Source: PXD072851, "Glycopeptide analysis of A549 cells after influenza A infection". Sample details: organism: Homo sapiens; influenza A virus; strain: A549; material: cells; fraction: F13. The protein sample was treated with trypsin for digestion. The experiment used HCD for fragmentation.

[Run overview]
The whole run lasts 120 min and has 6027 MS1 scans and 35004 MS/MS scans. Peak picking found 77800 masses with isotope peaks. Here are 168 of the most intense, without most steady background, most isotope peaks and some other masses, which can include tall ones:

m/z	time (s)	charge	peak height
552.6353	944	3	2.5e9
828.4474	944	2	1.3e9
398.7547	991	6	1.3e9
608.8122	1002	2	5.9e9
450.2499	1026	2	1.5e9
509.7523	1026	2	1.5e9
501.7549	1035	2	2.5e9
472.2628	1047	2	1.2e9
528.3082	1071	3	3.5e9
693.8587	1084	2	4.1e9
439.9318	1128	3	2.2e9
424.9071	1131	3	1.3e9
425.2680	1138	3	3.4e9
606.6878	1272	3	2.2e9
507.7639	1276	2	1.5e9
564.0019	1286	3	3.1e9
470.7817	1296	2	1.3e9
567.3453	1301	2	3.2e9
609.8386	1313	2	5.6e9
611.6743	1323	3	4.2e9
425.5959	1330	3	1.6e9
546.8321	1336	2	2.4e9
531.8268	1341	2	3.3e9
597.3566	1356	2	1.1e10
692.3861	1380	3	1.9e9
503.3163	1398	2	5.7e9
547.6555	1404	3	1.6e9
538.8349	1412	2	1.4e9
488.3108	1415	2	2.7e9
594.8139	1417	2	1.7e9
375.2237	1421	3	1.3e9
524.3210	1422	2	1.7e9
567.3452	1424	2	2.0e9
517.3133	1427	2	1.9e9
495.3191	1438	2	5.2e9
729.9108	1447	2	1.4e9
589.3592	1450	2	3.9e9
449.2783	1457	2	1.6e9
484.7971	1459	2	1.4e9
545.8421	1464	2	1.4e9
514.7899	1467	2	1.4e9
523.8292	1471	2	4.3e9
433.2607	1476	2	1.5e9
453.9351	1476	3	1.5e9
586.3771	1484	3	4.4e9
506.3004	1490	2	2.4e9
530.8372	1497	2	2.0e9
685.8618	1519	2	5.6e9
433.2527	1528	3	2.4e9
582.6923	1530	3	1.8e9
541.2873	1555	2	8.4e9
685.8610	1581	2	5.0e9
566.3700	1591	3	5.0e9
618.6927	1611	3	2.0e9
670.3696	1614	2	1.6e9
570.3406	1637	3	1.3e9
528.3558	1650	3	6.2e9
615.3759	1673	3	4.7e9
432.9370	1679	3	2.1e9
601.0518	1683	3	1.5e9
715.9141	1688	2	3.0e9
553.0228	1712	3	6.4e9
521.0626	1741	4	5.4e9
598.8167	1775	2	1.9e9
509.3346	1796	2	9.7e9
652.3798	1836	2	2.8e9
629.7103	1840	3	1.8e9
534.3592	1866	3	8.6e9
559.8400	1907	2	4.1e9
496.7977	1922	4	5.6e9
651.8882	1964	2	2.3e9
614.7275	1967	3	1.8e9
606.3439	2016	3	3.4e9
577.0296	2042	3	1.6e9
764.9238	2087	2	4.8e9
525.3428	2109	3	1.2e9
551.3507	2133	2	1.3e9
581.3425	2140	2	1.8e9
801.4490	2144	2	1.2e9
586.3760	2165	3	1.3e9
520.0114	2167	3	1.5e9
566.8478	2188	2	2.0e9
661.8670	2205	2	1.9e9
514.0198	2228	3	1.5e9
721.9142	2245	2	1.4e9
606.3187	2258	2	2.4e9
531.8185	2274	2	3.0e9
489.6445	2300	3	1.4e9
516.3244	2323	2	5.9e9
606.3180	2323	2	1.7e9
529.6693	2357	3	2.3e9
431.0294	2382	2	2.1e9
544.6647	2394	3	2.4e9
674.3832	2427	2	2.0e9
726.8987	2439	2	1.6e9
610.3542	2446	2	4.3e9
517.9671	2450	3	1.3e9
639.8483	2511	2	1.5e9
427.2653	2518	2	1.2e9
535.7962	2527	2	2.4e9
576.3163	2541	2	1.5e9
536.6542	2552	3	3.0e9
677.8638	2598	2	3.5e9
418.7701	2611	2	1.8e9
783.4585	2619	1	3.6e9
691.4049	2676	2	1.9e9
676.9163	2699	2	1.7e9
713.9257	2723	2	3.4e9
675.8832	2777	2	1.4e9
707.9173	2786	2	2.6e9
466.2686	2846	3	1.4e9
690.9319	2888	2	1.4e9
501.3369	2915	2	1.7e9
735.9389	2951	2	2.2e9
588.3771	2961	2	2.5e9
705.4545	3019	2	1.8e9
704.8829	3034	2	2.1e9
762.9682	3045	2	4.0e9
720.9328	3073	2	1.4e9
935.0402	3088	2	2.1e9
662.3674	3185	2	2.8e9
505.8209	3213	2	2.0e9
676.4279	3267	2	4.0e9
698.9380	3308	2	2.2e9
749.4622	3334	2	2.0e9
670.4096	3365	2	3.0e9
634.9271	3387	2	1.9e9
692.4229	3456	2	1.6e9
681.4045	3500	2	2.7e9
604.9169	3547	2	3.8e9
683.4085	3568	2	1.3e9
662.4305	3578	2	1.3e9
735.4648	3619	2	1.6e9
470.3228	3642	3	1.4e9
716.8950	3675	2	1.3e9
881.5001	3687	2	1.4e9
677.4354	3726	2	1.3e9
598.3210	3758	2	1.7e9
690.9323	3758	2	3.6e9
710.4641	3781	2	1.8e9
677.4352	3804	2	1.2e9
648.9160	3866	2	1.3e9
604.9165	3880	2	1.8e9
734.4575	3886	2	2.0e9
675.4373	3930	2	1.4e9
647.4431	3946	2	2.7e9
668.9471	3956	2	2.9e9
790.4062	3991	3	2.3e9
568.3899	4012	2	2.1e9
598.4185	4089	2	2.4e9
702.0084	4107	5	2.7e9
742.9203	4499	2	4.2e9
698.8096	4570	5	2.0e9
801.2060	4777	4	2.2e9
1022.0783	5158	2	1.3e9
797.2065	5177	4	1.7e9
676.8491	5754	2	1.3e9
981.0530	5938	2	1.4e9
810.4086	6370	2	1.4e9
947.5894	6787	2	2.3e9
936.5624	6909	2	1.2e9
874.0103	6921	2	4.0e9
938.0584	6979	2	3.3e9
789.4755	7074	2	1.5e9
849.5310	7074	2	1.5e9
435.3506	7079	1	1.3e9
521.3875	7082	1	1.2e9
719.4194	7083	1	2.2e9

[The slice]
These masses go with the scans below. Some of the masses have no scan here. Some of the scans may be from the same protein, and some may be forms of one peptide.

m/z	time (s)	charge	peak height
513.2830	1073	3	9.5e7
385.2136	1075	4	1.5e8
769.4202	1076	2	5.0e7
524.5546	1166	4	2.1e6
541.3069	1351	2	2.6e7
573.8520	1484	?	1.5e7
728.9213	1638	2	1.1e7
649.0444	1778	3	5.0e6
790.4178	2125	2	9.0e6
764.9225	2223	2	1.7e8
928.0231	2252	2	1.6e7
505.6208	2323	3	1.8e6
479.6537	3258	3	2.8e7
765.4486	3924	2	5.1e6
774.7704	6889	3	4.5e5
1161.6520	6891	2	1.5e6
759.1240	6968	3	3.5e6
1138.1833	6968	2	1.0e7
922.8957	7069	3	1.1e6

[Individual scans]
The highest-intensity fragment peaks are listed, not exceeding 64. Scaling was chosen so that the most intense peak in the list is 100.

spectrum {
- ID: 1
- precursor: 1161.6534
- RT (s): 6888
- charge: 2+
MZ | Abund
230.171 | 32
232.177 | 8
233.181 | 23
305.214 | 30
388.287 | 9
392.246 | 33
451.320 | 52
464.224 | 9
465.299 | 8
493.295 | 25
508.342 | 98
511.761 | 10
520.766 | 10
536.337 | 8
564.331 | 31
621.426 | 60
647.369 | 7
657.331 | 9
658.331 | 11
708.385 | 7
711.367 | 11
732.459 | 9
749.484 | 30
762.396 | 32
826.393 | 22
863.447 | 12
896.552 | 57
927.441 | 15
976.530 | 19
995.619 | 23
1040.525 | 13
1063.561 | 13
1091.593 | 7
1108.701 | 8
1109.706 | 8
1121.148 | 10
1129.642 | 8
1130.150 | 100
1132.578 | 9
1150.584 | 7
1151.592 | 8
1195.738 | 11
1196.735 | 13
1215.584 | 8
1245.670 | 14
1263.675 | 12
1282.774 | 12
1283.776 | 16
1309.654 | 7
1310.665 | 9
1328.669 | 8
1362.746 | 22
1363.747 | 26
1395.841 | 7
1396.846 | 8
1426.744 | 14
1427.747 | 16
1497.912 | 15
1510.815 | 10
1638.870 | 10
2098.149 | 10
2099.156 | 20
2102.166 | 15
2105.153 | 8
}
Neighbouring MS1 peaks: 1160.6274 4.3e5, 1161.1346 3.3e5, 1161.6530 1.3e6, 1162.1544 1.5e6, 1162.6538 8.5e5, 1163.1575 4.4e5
Candidate sequences:
1. (+304.21)-STAM(+15.99)DTLSSLVFQLGK(+304.21) - secure, 99%
Source protein: Serine/threonine-protein kinase mTOR (MTOR, P42345)
Labelled peaks: 508.342 y2, 621.426 y3, 896.552 y5, 451.320 y1, 392.246 b1, 762.396 b5-CH4SO, 564.331 b3, 305.214 cleaved tag, 749.484 y4, 1363.747 b11-CH4SO isotope, 493.295 b2, 995.619 y6, 1362.746 b11-CH4SO, 826.393 b5, 976.530 b7-CH4SO, 1283.776 y9 isotope, 1427.747 b11 isotope, 927.441 b6, 1426.744 b11, 1196.735 y8 isotope, 1063.561 b8-CH4SO, 1040.525 b7, 863.447 b6-CH4SO, 1263.675 b10-CH4SO, 1282.774 y9, 711.367 b4, 1195.738 y8, 732.459 y4-NH3, 1310.665 b10-H2O isotope, 1396.846 y10 isotope, 1129.642 p-CH4SO++, 1109.706 y7 isotope, 465.299 a2, 1151.592 b9-CH4SO isotope, 1108.701 y7, 536.337 a3, 1395.841 y10, 1309.654 b10-H2O, 1150.584 b9-CH4SO, 647.369 b4-CH4SO

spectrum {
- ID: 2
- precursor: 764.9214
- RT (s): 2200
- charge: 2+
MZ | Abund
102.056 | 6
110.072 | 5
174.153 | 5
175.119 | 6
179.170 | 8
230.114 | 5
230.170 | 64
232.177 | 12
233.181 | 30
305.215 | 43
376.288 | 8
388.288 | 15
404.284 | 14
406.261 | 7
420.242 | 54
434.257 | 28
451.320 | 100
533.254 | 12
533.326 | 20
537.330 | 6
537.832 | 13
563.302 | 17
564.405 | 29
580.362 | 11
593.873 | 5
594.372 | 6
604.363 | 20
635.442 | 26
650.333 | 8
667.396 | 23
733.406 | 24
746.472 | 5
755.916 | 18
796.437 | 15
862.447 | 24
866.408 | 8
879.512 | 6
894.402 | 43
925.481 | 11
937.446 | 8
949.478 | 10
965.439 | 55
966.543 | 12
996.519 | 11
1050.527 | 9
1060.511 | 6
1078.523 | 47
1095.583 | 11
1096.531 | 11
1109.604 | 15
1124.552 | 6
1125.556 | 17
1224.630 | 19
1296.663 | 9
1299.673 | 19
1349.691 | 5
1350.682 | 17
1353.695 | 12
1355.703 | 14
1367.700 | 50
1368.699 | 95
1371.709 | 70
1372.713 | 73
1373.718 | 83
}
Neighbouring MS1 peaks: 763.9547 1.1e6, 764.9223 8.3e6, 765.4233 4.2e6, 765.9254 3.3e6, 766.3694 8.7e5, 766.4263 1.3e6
Candidate sequences:
1. (+304.21)-DLAEESEK(+304.21) - secure, 99%
Source protein: Protein KHNYN (KHNYN, O15037)
Labelled peaks: 451.320 y1, 420.242 b1, 1078.523 b7, 305.215 cleaved tag, 862.447 b5, 733.406 b4, 667.396 y3, 604.363 b3, 533.326 b2, 755.916 p-H2O++, 796.437 y4, 1109.604 y7, 996.519 y6, 925.481 y5, 580.362 y2, 949.478 b6, 1050.527 a7, 1060.511 b7-H2O, 102.056 imm E
Looks chimeric with: (+304.21)-EESDEALK(+304.21) (2+, m/z 764.92): 563.302 b2, 564.405 y2, 635.442 y3, 650.333 b3, 879.512 y5, 894.402 b5, 965.439 b6, 966.543 y6, 1095.583 y7

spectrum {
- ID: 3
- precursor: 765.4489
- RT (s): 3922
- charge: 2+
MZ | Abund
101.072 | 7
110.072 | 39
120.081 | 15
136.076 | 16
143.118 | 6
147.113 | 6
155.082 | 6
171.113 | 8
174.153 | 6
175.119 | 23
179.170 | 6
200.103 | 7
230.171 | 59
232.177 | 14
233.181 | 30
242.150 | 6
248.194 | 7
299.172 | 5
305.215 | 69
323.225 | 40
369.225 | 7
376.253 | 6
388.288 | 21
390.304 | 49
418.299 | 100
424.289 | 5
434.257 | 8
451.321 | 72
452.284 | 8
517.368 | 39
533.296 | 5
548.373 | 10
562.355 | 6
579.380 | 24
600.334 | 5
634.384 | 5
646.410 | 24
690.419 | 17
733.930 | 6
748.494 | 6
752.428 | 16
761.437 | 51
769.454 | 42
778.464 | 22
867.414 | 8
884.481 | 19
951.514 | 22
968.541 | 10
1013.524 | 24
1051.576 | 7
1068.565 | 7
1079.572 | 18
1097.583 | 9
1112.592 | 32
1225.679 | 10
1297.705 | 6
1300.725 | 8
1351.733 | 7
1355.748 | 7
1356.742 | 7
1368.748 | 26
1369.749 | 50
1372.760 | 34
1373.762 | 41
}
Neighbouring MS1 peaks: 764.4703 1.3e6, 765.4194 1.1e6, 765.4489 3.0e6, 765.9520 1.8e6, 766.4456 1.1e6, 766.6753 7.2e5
Candidate sequences:
1. (+304.21)-IVEDW(+3.99)QK(+304.21) - probable, 90%
Source protein: Serine/threonine-protein kinase mTOR (MTOR, P42345)
Labelled peaks: 418.299 b1, 451.321 y1, 305.215 cleaved tag, 761.437 b4, 390.304 a1, 769.454 y3, 517.368 b2, 1112.592 y6, 579.380 y2, 1013.524 y5, 646.410 b3, 951.514 b5, 884.481 y4, 1079.572 b6, 752.428 y3-NH3, 101.072 imm Q, 1051.576 a6, 562.355 y2-NH3

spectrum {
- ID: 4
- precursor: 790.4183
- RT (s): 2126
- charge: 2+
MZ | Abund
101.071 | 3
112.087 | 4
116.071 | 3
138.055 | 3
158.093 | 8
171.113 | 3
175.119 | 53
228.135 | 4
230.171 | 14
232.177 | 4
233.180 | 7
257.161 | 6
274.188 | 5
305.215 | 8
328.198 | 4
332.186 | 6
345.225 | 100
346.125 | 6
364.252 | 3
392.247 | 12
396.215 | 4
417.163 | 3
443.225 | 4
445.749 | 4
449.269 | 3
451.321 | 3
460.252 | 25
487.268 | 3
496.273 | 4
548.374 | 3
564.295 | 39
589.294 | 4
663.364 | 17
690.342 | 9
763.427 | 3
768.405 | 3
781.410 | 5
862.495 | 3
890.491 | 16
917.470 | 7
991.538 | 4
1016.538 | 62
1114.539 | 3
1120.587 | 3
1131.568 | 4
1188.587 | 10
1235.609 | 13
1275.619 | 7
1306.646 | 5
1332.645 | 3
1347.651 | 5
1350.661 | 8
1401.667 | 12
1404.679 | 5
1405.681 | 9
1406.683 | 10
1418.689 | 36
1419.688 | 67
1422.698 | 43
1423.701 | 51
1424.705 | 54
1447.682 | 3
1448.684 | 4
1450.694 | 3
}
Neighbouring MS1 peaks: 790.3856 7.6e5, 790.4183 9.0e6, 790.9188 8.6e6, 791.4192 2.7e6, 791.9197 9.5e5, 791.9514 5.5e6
Candidate sequences:
1. (+304.21)-SGDVQVTEDAVR - secure, 99%
Source protein: General transcription factor IIF subunit 1 (GTF2F1, P35269)
Labelled peaks: 345.225 y3, 1016.538 y9, 175.119 y1, 564.295 b3, 460.252 y4, 663.364 b4, 890.491 b6, 1235.609 b9, 392.247 b1, 1188.587 y11, 690.342 y6, 305.215 cleaved tag, 158.093 y1-NH3, 917.470 y8, 257.161 y2-NH3, 346.125 TED internal, 781.410 p-H2O++, 1306.646 b10, 274.188 y2, 443.225 y4-NH3, 328.198 y3-NH3, 589.294 y5, 1131.568 y10, 112.087 imm R-NH3, 228.135 VQ internal, 991.538 b7, 364.252 a1, 417.163 TEDA internal, 171.113 AV internal, 1120.587 b8, 449.269 b2, 1114.539 y10-NH3, 101.071 imm Q, 862.495 a6

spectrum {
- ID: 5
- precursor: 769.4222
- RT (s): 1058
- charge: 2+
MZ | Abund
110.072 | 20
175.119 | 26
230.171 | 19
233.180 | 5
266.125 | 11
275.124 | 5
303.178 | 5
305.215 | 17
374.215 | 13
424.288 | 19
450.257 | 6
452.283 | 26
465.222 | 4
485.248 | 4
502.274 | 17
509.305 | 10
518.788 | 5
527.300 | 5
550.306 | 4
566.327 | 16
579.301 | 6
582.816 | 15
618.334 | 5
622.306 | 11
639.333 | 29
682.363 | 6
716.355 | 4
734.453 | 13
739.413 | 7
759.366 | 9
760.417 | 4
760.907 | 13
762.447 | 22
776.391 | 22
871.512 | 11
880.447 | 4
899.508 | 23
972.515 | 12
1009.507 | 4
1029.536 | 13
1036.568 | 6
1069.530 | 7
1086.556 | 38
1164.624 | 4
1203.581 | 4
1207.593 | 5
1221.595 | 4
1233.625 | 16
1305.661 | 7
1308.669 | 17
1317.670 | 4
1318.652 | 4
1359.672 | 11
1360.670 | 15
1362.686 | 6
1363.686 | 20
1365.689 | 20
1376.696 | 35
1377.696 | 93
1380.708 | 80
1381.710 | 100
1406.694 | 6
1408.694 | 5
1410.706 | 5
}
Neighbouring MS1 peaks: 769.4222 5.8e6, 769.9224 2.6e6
Candidate sequences:
1. (+304.21)-FGGPVHHQAQR - secure, 99%
Source protein: ELAV-like protein 1 (ELAVL1, Q15717)
Labelled peaks: 1086.556 y10, 639.333 y5, 175.119 y1, 452.283 b1, 899.508 b6, 776.391 y6, 762.447 b5, 110.072 imm H, 424.288 a1, 502.274 y4, 305.215 cleaved tag, 566.327 b3, 582.816 b8++, 1029.536 y9, 760.907 p-NH3++, 734.453 a5, 374.215 y3, 972.515 y8, 871.512 a6, 622.306 y5-NH3, 266.125 HQ internal, 509.305 b2, 759.366 y6-NH3, 1069.530 y10-NH3, 450.257 b6++, 682.363 b10++, 1036.568 b7, 518.788 b7++, 275.124 HH internal, 303.178 y2, 618.334 b9++, 465.222 HQAQ internal, 1164.624 b8, 760.417 p-H2O++, 485.248 y4-NH3

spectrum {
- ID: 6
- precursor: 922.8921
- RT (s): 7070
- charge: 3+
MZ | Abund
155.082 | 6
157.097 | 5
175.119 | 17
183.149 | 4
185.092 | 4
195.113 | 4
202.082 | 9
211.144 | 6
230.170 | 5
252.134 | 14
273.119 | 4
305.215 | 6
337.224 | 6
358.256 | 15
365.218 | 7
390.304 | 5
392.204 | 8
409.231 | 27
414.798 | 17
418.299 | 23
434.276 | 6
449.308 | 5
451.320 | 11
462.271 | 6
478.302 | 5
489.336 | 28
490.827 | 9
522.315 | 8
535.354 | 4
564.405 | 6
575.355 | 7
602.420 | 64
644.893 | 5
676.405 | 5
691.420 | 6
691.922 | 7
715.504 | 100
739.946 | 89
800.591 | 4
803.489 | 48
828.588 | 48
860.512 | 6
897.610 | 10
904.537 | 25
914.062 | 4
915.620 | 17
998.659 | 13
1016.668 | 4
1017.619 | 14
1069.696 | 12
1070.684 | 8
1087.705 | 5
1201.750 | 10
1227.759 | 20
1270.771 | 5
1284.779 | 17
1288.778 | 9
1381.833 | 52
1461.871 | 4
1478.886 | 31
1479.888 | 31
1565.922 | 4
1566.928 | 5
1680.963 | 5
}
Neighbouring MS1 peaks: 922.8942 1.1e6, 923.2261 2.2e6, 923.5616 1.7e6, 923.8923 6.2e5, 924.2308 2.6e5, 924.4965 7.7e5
Candidate sequences:
1. (+304.21)-LALLLSTANSPPGPLLTPALLPHR - secure, 99%
Source protein: Vezatin (VEZT, Q9HBM0)
Labelled peaks: 715.504 b4, 739.946 y14++, 602.420 b3, 1381.833 y13, 828.588 b5, 803.489 y7, 1479.888 y14 isotope, 1478.886 y14, 489.336 b2, 409.231 y3, 904.537 y8, 418.299 b1, 1227.759 y11, 1284.779 y12, 175.119 y1, 915.620 b6, 252.134 PPG internal, 1017.619 y9, 998.659 b7-H2O, 1069.696 b8-H2O, 897.610 b6-H2O, 1201.750 b9, 1288.778 b10, 202.082 NS internal, 522.315 y4, 392.204 y3-NH3, 691.922 y13++ isotope, 365.218 PGPL internal, 575.355 PPGPLL internal, 462.271 PPGPL internal, 691.420 y13++, 211.144 PL internal, 305.215 cleaved tag, 155.082 PG internal, 1270.771 b10-H2O, 478.302 PGPLL internal, 157.097 SP-CO internal, 390.304 a1, 1566.928 y15 isotope, 1087.705 b8, 1565.922 y15, 1016.668 b7, 185.092 SP internal, 273.119 ANS internal, 1461.871 y14-NH3, 195.113 PP internal, 183.149 PL-CO internal, 800.591 a5

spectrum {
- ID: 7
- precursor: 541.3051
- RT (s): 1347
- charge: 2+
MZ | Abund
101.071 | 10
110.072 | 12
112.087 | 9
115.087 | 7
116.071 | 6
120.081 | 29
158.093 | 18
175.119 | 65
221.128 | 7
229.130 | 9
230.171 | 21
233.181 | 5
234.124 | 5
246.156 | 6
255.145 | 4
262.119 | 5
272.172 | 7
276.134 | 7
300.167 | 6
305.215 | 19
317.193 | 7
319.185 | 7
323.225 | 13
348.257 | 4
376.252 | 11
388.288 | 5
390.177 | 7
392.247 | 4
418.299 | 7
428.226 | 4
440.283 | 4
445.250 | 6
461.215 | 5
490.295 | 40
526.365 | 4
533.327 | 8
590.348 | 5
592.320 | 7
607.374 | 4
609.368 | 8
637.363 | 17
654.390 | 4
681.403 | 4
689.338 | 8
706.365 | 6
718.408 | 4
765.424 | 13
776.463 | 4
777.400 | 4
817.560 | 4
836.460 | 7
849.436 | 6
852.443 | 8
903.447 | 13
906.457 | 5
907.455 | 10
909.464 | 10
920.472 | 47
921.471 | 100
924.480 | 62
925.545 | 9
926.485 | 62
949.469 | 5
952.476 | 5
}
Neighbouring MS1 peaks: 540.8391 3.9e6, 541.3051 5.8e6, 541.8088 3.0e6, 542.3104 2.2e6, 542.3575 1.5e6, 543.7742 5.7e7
Candidate sequences:
1. (+304.21)-ANFQAAR - probable, 90%
Source protein: Vezatin (VEZT, Q9HBM0)
Labelled peaks: 175.119 y1, 490.295 b2, 120.081 imm F, 305.215 cleaved tag, 158.093 y1-NH3, 637.363 b3, 765.424 b4, 376.252 b1, 101.071 imm Q, 229.130 y2-NH3, 112.087 imm R-NH3, 689.338 y6-NH3, 609.368 a3, 390.177 NFQ internal, 317.193 y3, 592.320 y5, 836.460 b5, 300.167 y3-NH3, 706.365 y6, 445.250 y4, 246.156 y2, 461.215 NFQA internal, 348.257 a1, 428.226 y4-NH3

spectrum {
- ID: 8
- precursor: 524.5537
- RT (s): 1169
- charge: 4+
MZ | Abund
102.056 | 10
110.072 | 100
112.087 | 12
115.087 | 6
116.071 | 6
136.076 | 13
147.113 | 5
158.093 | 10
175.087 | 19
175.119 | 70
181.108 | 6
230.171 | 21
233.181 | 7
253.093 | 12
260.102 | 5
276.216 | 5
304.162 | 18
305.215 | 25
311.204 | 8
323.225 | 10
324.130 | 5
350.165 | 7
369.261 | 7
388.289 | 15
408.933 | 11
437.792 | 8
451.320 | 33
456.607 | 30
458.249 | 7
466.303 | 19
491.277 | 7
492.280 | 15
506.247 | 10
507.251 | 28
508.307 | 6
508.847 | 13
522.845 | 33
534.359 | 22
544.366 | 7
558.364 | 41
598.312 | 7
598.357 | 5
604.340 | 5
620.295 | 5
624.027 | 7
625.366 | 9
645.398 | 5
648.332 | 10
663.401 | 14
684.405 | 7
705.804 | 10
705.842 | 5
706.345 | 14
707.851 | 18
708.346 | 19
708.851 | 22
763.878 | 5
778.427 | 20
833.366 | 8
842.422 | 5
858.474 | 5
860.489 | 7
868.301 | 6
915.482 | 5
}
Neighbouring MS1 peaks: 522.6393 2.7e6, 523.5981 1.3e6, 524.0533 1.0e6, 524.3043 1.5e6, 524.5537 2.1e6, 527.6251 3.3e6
Candidate sequences:
1. (+304.21)-K(+304.21)HGLAHDEM(+15.99)K(+304.21) at M+1 - secure, 99%
Source protein: Thyroid hormone receptor-associated protein 3 (THRAP3, Q9Y2W1)
Labelled peaks: 110.072 imm H, 558.364 b5++, 451.320 y1, 522.845 b4++, 456.607 b7+++, 305.215 cleaved tag, 534.359 y2-CH4SO, 778.427 y4-CH4SO, 466.303 b3++, 663.401 y3-CH4SO, 102.056 imm E, 311.204 b3+++, 437.792 b2++, 684.405 b7++, 369.261 b1++, 508.307 p-CH4SO++++, 842.422 y4, 324.130 AHD internal, 915.482 y5-CH4SO, 598.357 y2

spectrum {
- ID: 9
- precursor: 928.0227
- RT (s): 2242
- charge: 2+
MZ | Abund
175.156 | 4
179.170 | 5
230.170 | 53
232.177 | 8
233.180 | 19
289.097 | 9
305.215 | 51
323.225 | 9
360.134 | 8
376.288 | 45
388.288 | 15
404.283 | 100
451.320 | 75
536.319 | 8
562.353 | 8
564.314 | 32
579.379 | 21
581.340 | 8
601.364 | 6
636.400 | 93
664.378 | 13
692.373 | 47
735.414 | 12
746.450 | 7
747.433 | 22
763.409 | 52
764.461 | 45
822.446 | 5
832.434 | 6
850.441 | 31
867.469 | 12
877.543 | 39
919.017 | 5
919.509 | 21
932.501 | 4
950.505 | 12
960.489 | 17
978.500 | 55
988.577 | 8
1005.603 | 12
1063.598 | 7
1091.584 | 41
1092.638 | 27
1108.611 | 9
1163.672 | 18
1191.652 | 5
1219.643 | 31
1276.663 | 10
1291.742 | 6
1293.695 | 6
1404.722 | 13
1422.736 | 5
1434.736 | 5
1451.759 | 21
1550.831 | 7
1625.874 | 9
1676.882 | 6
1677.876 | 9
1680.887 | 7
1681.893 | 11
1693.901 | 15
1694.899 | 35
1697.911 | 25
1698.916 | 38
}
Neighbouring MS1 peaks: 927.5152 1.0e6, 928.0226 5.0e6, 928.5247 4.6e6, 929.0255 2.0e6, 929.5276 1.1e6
Candidate sequences:
1. (+304.21)-VC(+57.02)QASQLQGQK(+304.21) - secure, 99%
Source protein: A-kinase anchor protein 1, mitochondrial (AKAP1, Q92667)
Labelled peaks: 404.283 b1, 636.400 y3, 451.320 y1, 978.500 b6, 763.409 b4, 305.215 cleaved tag, 692.373 b3, 764.461 y4, 376.288 a1, 1091.584 b7, 877.543 y5, 564.314 b2, 1219.643 b8, 850.441 b5, 1092.638 y7, 747.433 y4-NH3, 1451.759 y10, 579.379 y2, 919.509 p-NH3++, 1163.672 y8, 960.489 b6-H2O, 664.378 a3, 1404.722 b10, 950.505 a6, 1005.603 y6, 735.414 a4, 1276.663 b9, 289.097 C(+57.02)Q internal, 562.353 y2-NH3, 360.134 C(+57.02)QA internal, 988.577 y6-NH3, 536.319 a2, 746.450 y4-H2O, 832.434 b5-H2O, 1434.736 y10-NH3, 919.017 p-H2O++, 822.446 a5, 1191.652 a8

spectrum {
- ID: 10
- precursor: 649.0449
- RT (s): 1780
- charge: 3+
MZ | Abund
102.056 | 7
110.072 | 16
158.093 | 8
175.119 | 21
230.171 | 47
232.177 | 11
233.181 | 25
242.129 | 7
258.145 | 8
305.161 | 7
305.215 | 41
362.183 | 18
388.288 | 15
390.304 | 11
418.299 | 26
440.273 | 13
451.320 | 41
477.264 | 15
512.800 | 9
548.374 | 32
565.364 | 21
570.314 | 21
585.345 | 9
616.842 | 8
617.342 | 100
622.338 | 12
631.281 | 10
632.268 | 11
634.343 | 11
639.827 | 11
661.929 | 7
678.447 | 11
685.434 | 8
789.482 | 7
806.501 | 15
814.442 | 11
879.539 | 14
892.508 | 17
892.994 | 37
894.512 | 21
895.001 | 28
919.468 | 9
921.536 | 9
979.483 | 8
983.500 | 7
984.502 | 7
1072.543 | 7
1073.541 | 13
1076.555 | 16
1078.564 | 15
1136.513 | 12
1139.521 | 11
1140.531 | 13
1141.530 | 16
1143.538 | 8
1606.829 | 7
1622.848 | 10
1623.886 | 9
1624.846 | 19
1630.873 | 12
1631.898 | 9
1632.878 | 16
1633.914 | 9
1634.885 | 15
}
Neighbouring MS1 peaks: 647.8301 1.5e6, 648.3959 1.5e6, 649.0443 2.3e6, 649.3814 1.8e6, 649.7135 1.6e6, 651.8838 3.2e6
Candidate sequences:
1. (+304.21)-GDK(+304.21)DDQLNK(+304.21) - secure, 99%
Source protein: Consortin (CNST, Q6PJW8)
Labelled peaks: 305.215 cleaved tag, 451.320 y1, 570.314 b5++, 565.364 y2, 477.264 b2, 806.501 y4, 634.343 b6++, 678.447 y3, 921.536 y5, 512.800 b4++, 789.482 y4-NH3

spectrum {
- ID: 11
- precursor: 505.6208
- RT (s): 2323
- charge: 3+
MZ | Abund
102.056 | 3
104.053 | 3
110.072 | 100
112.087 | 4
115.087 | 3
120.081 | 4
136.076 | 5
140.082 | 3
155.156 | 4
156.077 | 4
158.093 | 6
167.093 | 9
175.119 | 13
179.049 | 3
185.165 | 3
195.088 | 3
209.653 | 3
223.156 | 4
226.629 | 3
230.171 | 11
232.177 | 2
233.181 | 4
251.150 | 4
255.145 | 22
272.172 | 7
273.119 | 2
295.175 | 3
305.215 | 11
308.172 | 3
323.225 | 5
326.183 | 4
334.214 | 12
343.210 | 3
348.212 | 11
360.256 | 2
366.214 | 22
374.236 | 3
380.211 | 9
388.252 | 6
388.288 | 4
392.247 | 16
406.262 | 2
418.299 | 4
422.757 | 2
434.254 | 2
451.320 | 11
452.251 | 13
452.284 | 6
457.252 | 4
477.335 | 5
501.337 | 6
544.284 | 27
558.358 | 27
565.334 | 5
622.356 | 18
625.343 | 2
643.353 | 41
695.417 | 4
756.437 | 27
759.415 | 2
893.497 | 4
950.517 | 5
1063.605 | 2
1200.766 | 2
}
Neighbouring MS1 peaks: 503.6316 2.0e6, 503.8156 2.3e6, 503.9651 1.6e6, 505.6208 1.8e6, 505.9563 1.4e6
Candidate sequences:
1. (+304.21)-M(+15.99)LGHLVSNAPR - secure, 99%
Source protein: Serine/threonine-protein kinase mTOR (MTOR, P42345)
Labelled peaks: 110.072 imm H, 643.353 y6, 558.358 b3-CH4SO, 544.284 y5, 756.437 y7, 255.145 y2-NH3, 622.356 b3, 452.251 b1, 175.119 y1, 305.215 cleaved tag, 380.211 b4++, 167.093 GH-CO internal, 272.172 y2, 501.337 b2-CH4SO, 158.093 y1-NH3, 950.517 y9, 565.334 b2, 457.252 y4, 223.156 HL-CO internal, 893.497 y8, 112.087 imm R-NH3, 251.150 HL internal, 695.417 b4-CH4SO, 326.183 y3-NH3, 343.210 y3, 308.172 LGH internal, 104.053 imm M, 195.088 GH internal, 1063.605 y10, 273.119 SNA internal, 759.415 b4, 625.343 y6-H2O

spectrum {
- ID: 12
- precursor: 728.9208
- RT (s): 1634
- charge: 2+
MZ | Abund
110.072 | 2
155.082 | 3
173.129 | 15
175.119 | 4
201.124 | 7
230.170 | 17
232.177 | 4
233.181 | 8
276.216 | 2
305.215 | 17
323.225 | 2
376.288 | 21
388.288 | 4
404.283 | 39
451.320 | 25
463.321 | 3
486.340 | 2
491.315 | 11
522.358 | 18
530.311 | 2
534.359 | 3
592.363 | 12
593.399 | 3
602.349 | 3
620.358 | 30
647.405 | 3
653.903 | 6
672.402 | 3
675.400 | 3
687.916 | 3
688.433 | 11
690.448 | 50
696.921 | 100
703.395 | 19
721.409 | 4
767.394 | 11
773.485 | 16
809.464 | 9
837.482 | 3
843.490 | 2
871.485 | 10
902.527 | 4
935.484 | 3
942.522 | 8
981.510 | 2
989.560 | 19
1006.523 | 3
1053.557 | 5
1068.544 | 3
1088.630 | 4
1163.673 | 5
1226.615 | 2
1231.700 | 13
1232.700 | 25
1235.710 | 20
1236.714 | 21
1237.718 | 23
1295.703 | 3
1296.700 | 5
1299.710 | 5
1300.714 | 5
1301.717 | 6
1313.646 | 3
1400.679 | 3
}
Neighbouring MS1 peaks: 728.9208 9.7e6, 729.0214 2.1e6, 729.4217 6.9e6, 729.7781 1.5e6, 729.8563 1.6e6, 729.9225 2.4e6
Candidate sequences:
1. (+304.21)-VSEM(+15.99)PAAK(+304.21) - secure, 99%
Source protein: General transcription factor IIF subunit 1 (GTF2F1, P35269)
Labelled peaks: 696.921 p-CH4SO++, 690.448 y4, 404.283 b1, 620.358 b3, 451.320 y1, 376.288 a1, 989.560 y7-CH4SO, 703.395 b4-CH4SO, 522.358 y2, 305.215 cleaved tag, 773.485 y5-CH4SO, 592.363 a3, 491.315 b2, 767.394 b4, 871.485 b6-CH4SO, 942.522 b7-CH4SO, 1053.557 y7, 902.527 y6-CH4SO, 593.399 y3, 1006.523 b7, 935.484 b6, 837.482 y5, 463.321 a2, 602.349 b3-H2O

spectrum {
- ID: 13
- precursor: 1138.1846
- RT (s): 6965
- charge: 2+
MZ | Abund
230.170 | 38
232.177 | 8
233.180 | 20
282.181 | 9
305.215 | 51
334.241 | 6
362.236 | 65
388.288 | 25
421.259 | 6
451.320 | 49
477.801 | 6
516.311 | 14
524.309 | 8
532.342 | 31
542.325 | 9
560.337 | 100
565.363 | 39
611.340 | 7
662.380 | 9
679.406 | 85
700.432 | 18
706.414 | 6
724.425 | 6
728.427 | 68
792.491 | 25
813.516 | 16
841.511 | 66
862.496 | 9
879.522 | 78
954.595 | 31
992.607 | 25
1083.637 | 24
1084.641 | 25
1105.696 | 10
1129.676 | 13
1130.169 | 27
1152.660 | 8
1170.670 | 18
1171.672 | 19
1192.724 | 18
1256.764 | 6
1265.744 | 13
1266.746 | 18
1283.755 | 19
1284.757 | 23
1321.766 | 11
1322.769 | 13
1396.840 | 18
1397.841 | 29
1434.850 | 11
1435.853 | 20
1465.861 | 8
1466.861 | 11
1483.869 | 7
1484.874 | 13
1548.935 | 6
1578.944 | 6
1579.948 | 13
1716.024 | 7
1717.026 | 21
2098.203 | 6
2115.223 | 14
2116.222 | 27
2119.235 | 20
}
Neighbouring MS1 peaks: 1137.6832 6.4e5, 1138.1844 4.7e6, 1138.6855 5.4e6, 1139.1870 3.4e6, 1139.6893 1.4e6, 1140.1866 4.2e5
Candidate sequences:
1. (+304.21)-GPTPAILESLISINNK(+304.21) - secure, 99%
Source protein: Serine/threonine-protein kinase mTOR (MTOR, P42345)
Labelled peaks: 560.337 b3, 679.406 y3, 879.522 y5, 728.427 b5, 841.511 b6, 362.236 b1, 305.215 cleaved tag, 451.320 y1, 565.363 y2, 532.342 a3, 954.595 b7, 1397.841 b11 isotope, 1130.169 p-NH3++ isotope, 792.491 y4, 1084.641 b8 isotope, 992.607 y6, 1083.637 b8, 1284.757 b10 isotope, 1171.672 b9 isotope, 1283.755 b10, 1170.670 b9, 1266.746 b10-H2O isotope, 1396.840 b11, 1192.724 y8, 700.432 a5, 813.516 a6, 1265.744 b10-H2O, 1129.676 p-NH3++, 1322.769 y9 isotope, 1466.861 b12-H2O isotope, 1321.766 y9, 1434.850 y10, 1105.696 y7, 282.181 PAI internal, 862.496 y5-NH3, 542.325 b3-H2O, 662.380 y3-NH3, 524.309 PAILE internal, 1152.660 b9-H2O, 1465.861 b12-H2O, 1716.024 y13, 1483.869 b12, 611.340 PAILES internal, 334.241 a1, 1578.944 b13-H2O

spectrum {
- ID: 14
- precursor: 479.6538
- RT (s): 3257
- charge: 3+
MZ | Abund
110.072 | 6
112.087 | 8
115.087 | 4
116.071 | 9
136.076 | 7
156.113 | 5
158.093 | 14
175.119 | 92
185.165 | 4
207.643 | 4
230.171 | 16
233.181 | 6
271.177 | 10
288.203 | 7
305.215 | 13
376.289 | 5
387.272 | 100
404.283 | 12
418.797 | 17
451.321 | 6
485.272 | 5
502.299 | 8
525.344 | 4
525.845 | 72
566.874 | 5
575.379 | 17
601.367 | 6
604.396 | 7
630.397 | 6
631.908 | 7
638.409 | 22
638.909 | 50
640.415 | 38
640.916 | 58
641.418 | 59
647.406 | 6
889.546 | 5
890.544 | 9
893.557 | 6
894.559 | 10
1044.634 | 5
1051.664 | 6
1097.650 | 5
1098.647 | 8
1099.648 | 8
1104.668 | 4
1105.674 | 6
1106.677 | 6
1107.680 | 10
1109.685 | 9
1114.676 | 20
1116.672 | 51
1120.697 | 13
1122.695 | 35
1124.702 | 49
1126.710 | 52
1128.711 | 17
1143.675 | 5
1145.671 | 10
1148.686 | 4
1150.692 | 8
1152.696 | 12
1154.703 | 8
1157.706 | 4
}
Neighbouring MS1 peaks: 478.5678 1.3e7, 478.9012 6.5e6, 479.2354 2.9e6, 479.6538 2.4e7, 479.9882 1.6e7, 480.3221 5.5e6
Candidate sequences:
1. (+304.21)-VK(+304.21)VDVLR - secure, 99%
Source protein: A-kinase anchor protein 1, mitochondrial (AKAP1, Q92667)
Labelled peaks: 387.272 y3, 175.119 y1, 525.845 b4++, 418.797 b2++, 575.379 b5++, 158.093 y1-NH3, 305.215 cleaved tag, 404.283 b1, 271.177 y2-NH3, 112.087 imm R-NH3, 502.299 y4, 288.203 y2, 647.406 K(+304.21)VD internal, 601.367 y5, 485.272 y4-NH3, 376.289 a1

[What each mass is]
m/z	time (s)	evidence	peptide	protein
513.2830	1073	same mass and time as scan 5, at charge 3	(+304.21)-FGGPVHHQAQR	ELAVL1
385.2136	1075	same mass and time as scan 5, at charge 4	(+304.21)-FGGPVHHQAQR	ELAVL1
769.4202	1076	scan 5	(+304.21)-FGGPVHHQAQR	ELAVL1
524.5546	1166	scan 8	(+304.21)-K(+304.21)HGLAHDEM(+15.99)K(+304.21) at M+1	THRAP3
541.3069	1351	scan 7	(+304.21)-ANFQAAR	VEZT
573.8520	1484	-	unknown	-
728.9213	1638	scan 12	(+304.21)-VSEM(+15.99)PAAK(+304.21)	GTF2F1
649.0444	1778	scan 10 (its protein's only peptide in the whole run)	(+304.21)-GDK(+304.21)DDQLNK(+304.21)	CNST (rests on one peptide)
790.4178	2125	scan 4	(+304.21)-SGDVQVTEDAVR	GTF2F1
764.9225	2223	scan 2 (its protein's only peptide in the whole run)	(+304.21)-DLAEESEK(+304.21)	KHNYN (rests on one peptide)
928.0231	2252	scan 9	(+304.21)-VC(+57.02)QASQLQGQK(+304.21)	AKAP1
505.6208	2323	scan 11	(+304.21)-M(+15.99)LGHLVSNAPR	MTOR
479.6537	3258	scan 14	(+304.21)-VK(+304.21)VDVLR	AKAP1
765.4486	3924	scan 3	(+304.21)-IVEDW(+3.99)QK(+304.21)	MTOR
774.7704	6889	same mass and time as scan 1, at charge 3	(+304.21)-STAM(+15.99)DTLSSLVFQLGK(+304.21)	MTOR
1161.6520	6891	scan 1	(+304.21)-STAM(+15.99)DTLSSLVFQLGK(+304.21)	MTOR
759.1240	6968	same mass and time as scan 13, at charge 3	(+304.21)-GPTPAILESLISINNK(+304.21)	MTOR
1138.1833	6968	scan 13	(+304.21)-GPTPAILESLISINNK(+304.21)	MTOR
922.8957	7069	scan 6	(+304.21)-LALLLSTANSPPGPLLTPALLPHR	VEZT

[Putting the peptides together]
- Scans 1, 3, 11 and 13: 4 peptides of Serine/threonine-protein kinase mTOR (MTOR, P42345). These scans cover residues 756-766, 1171-1186, 1407-1422 and 1629-1635 of its 2549 residues.
- Scans 4 and 12: 2 peptides of General transcription factor IIF subunit 1 (GTF2F1, P35269). These scans cover residues 414-421 and 449-460 of its 517 residues.
- Scans 6 and 7: 2 peptides of Vezatin (VEZT, Q9HBM0). These scans cover residues 268-274 and 349-372 of its 779 residues.
- Scans 9 and 14: 2 peptides of A-kinase anchor protein 1, mitochondrial (AKAP1, Q92667). These scans cover residues 375-385 and 802-808 of its 903 residues.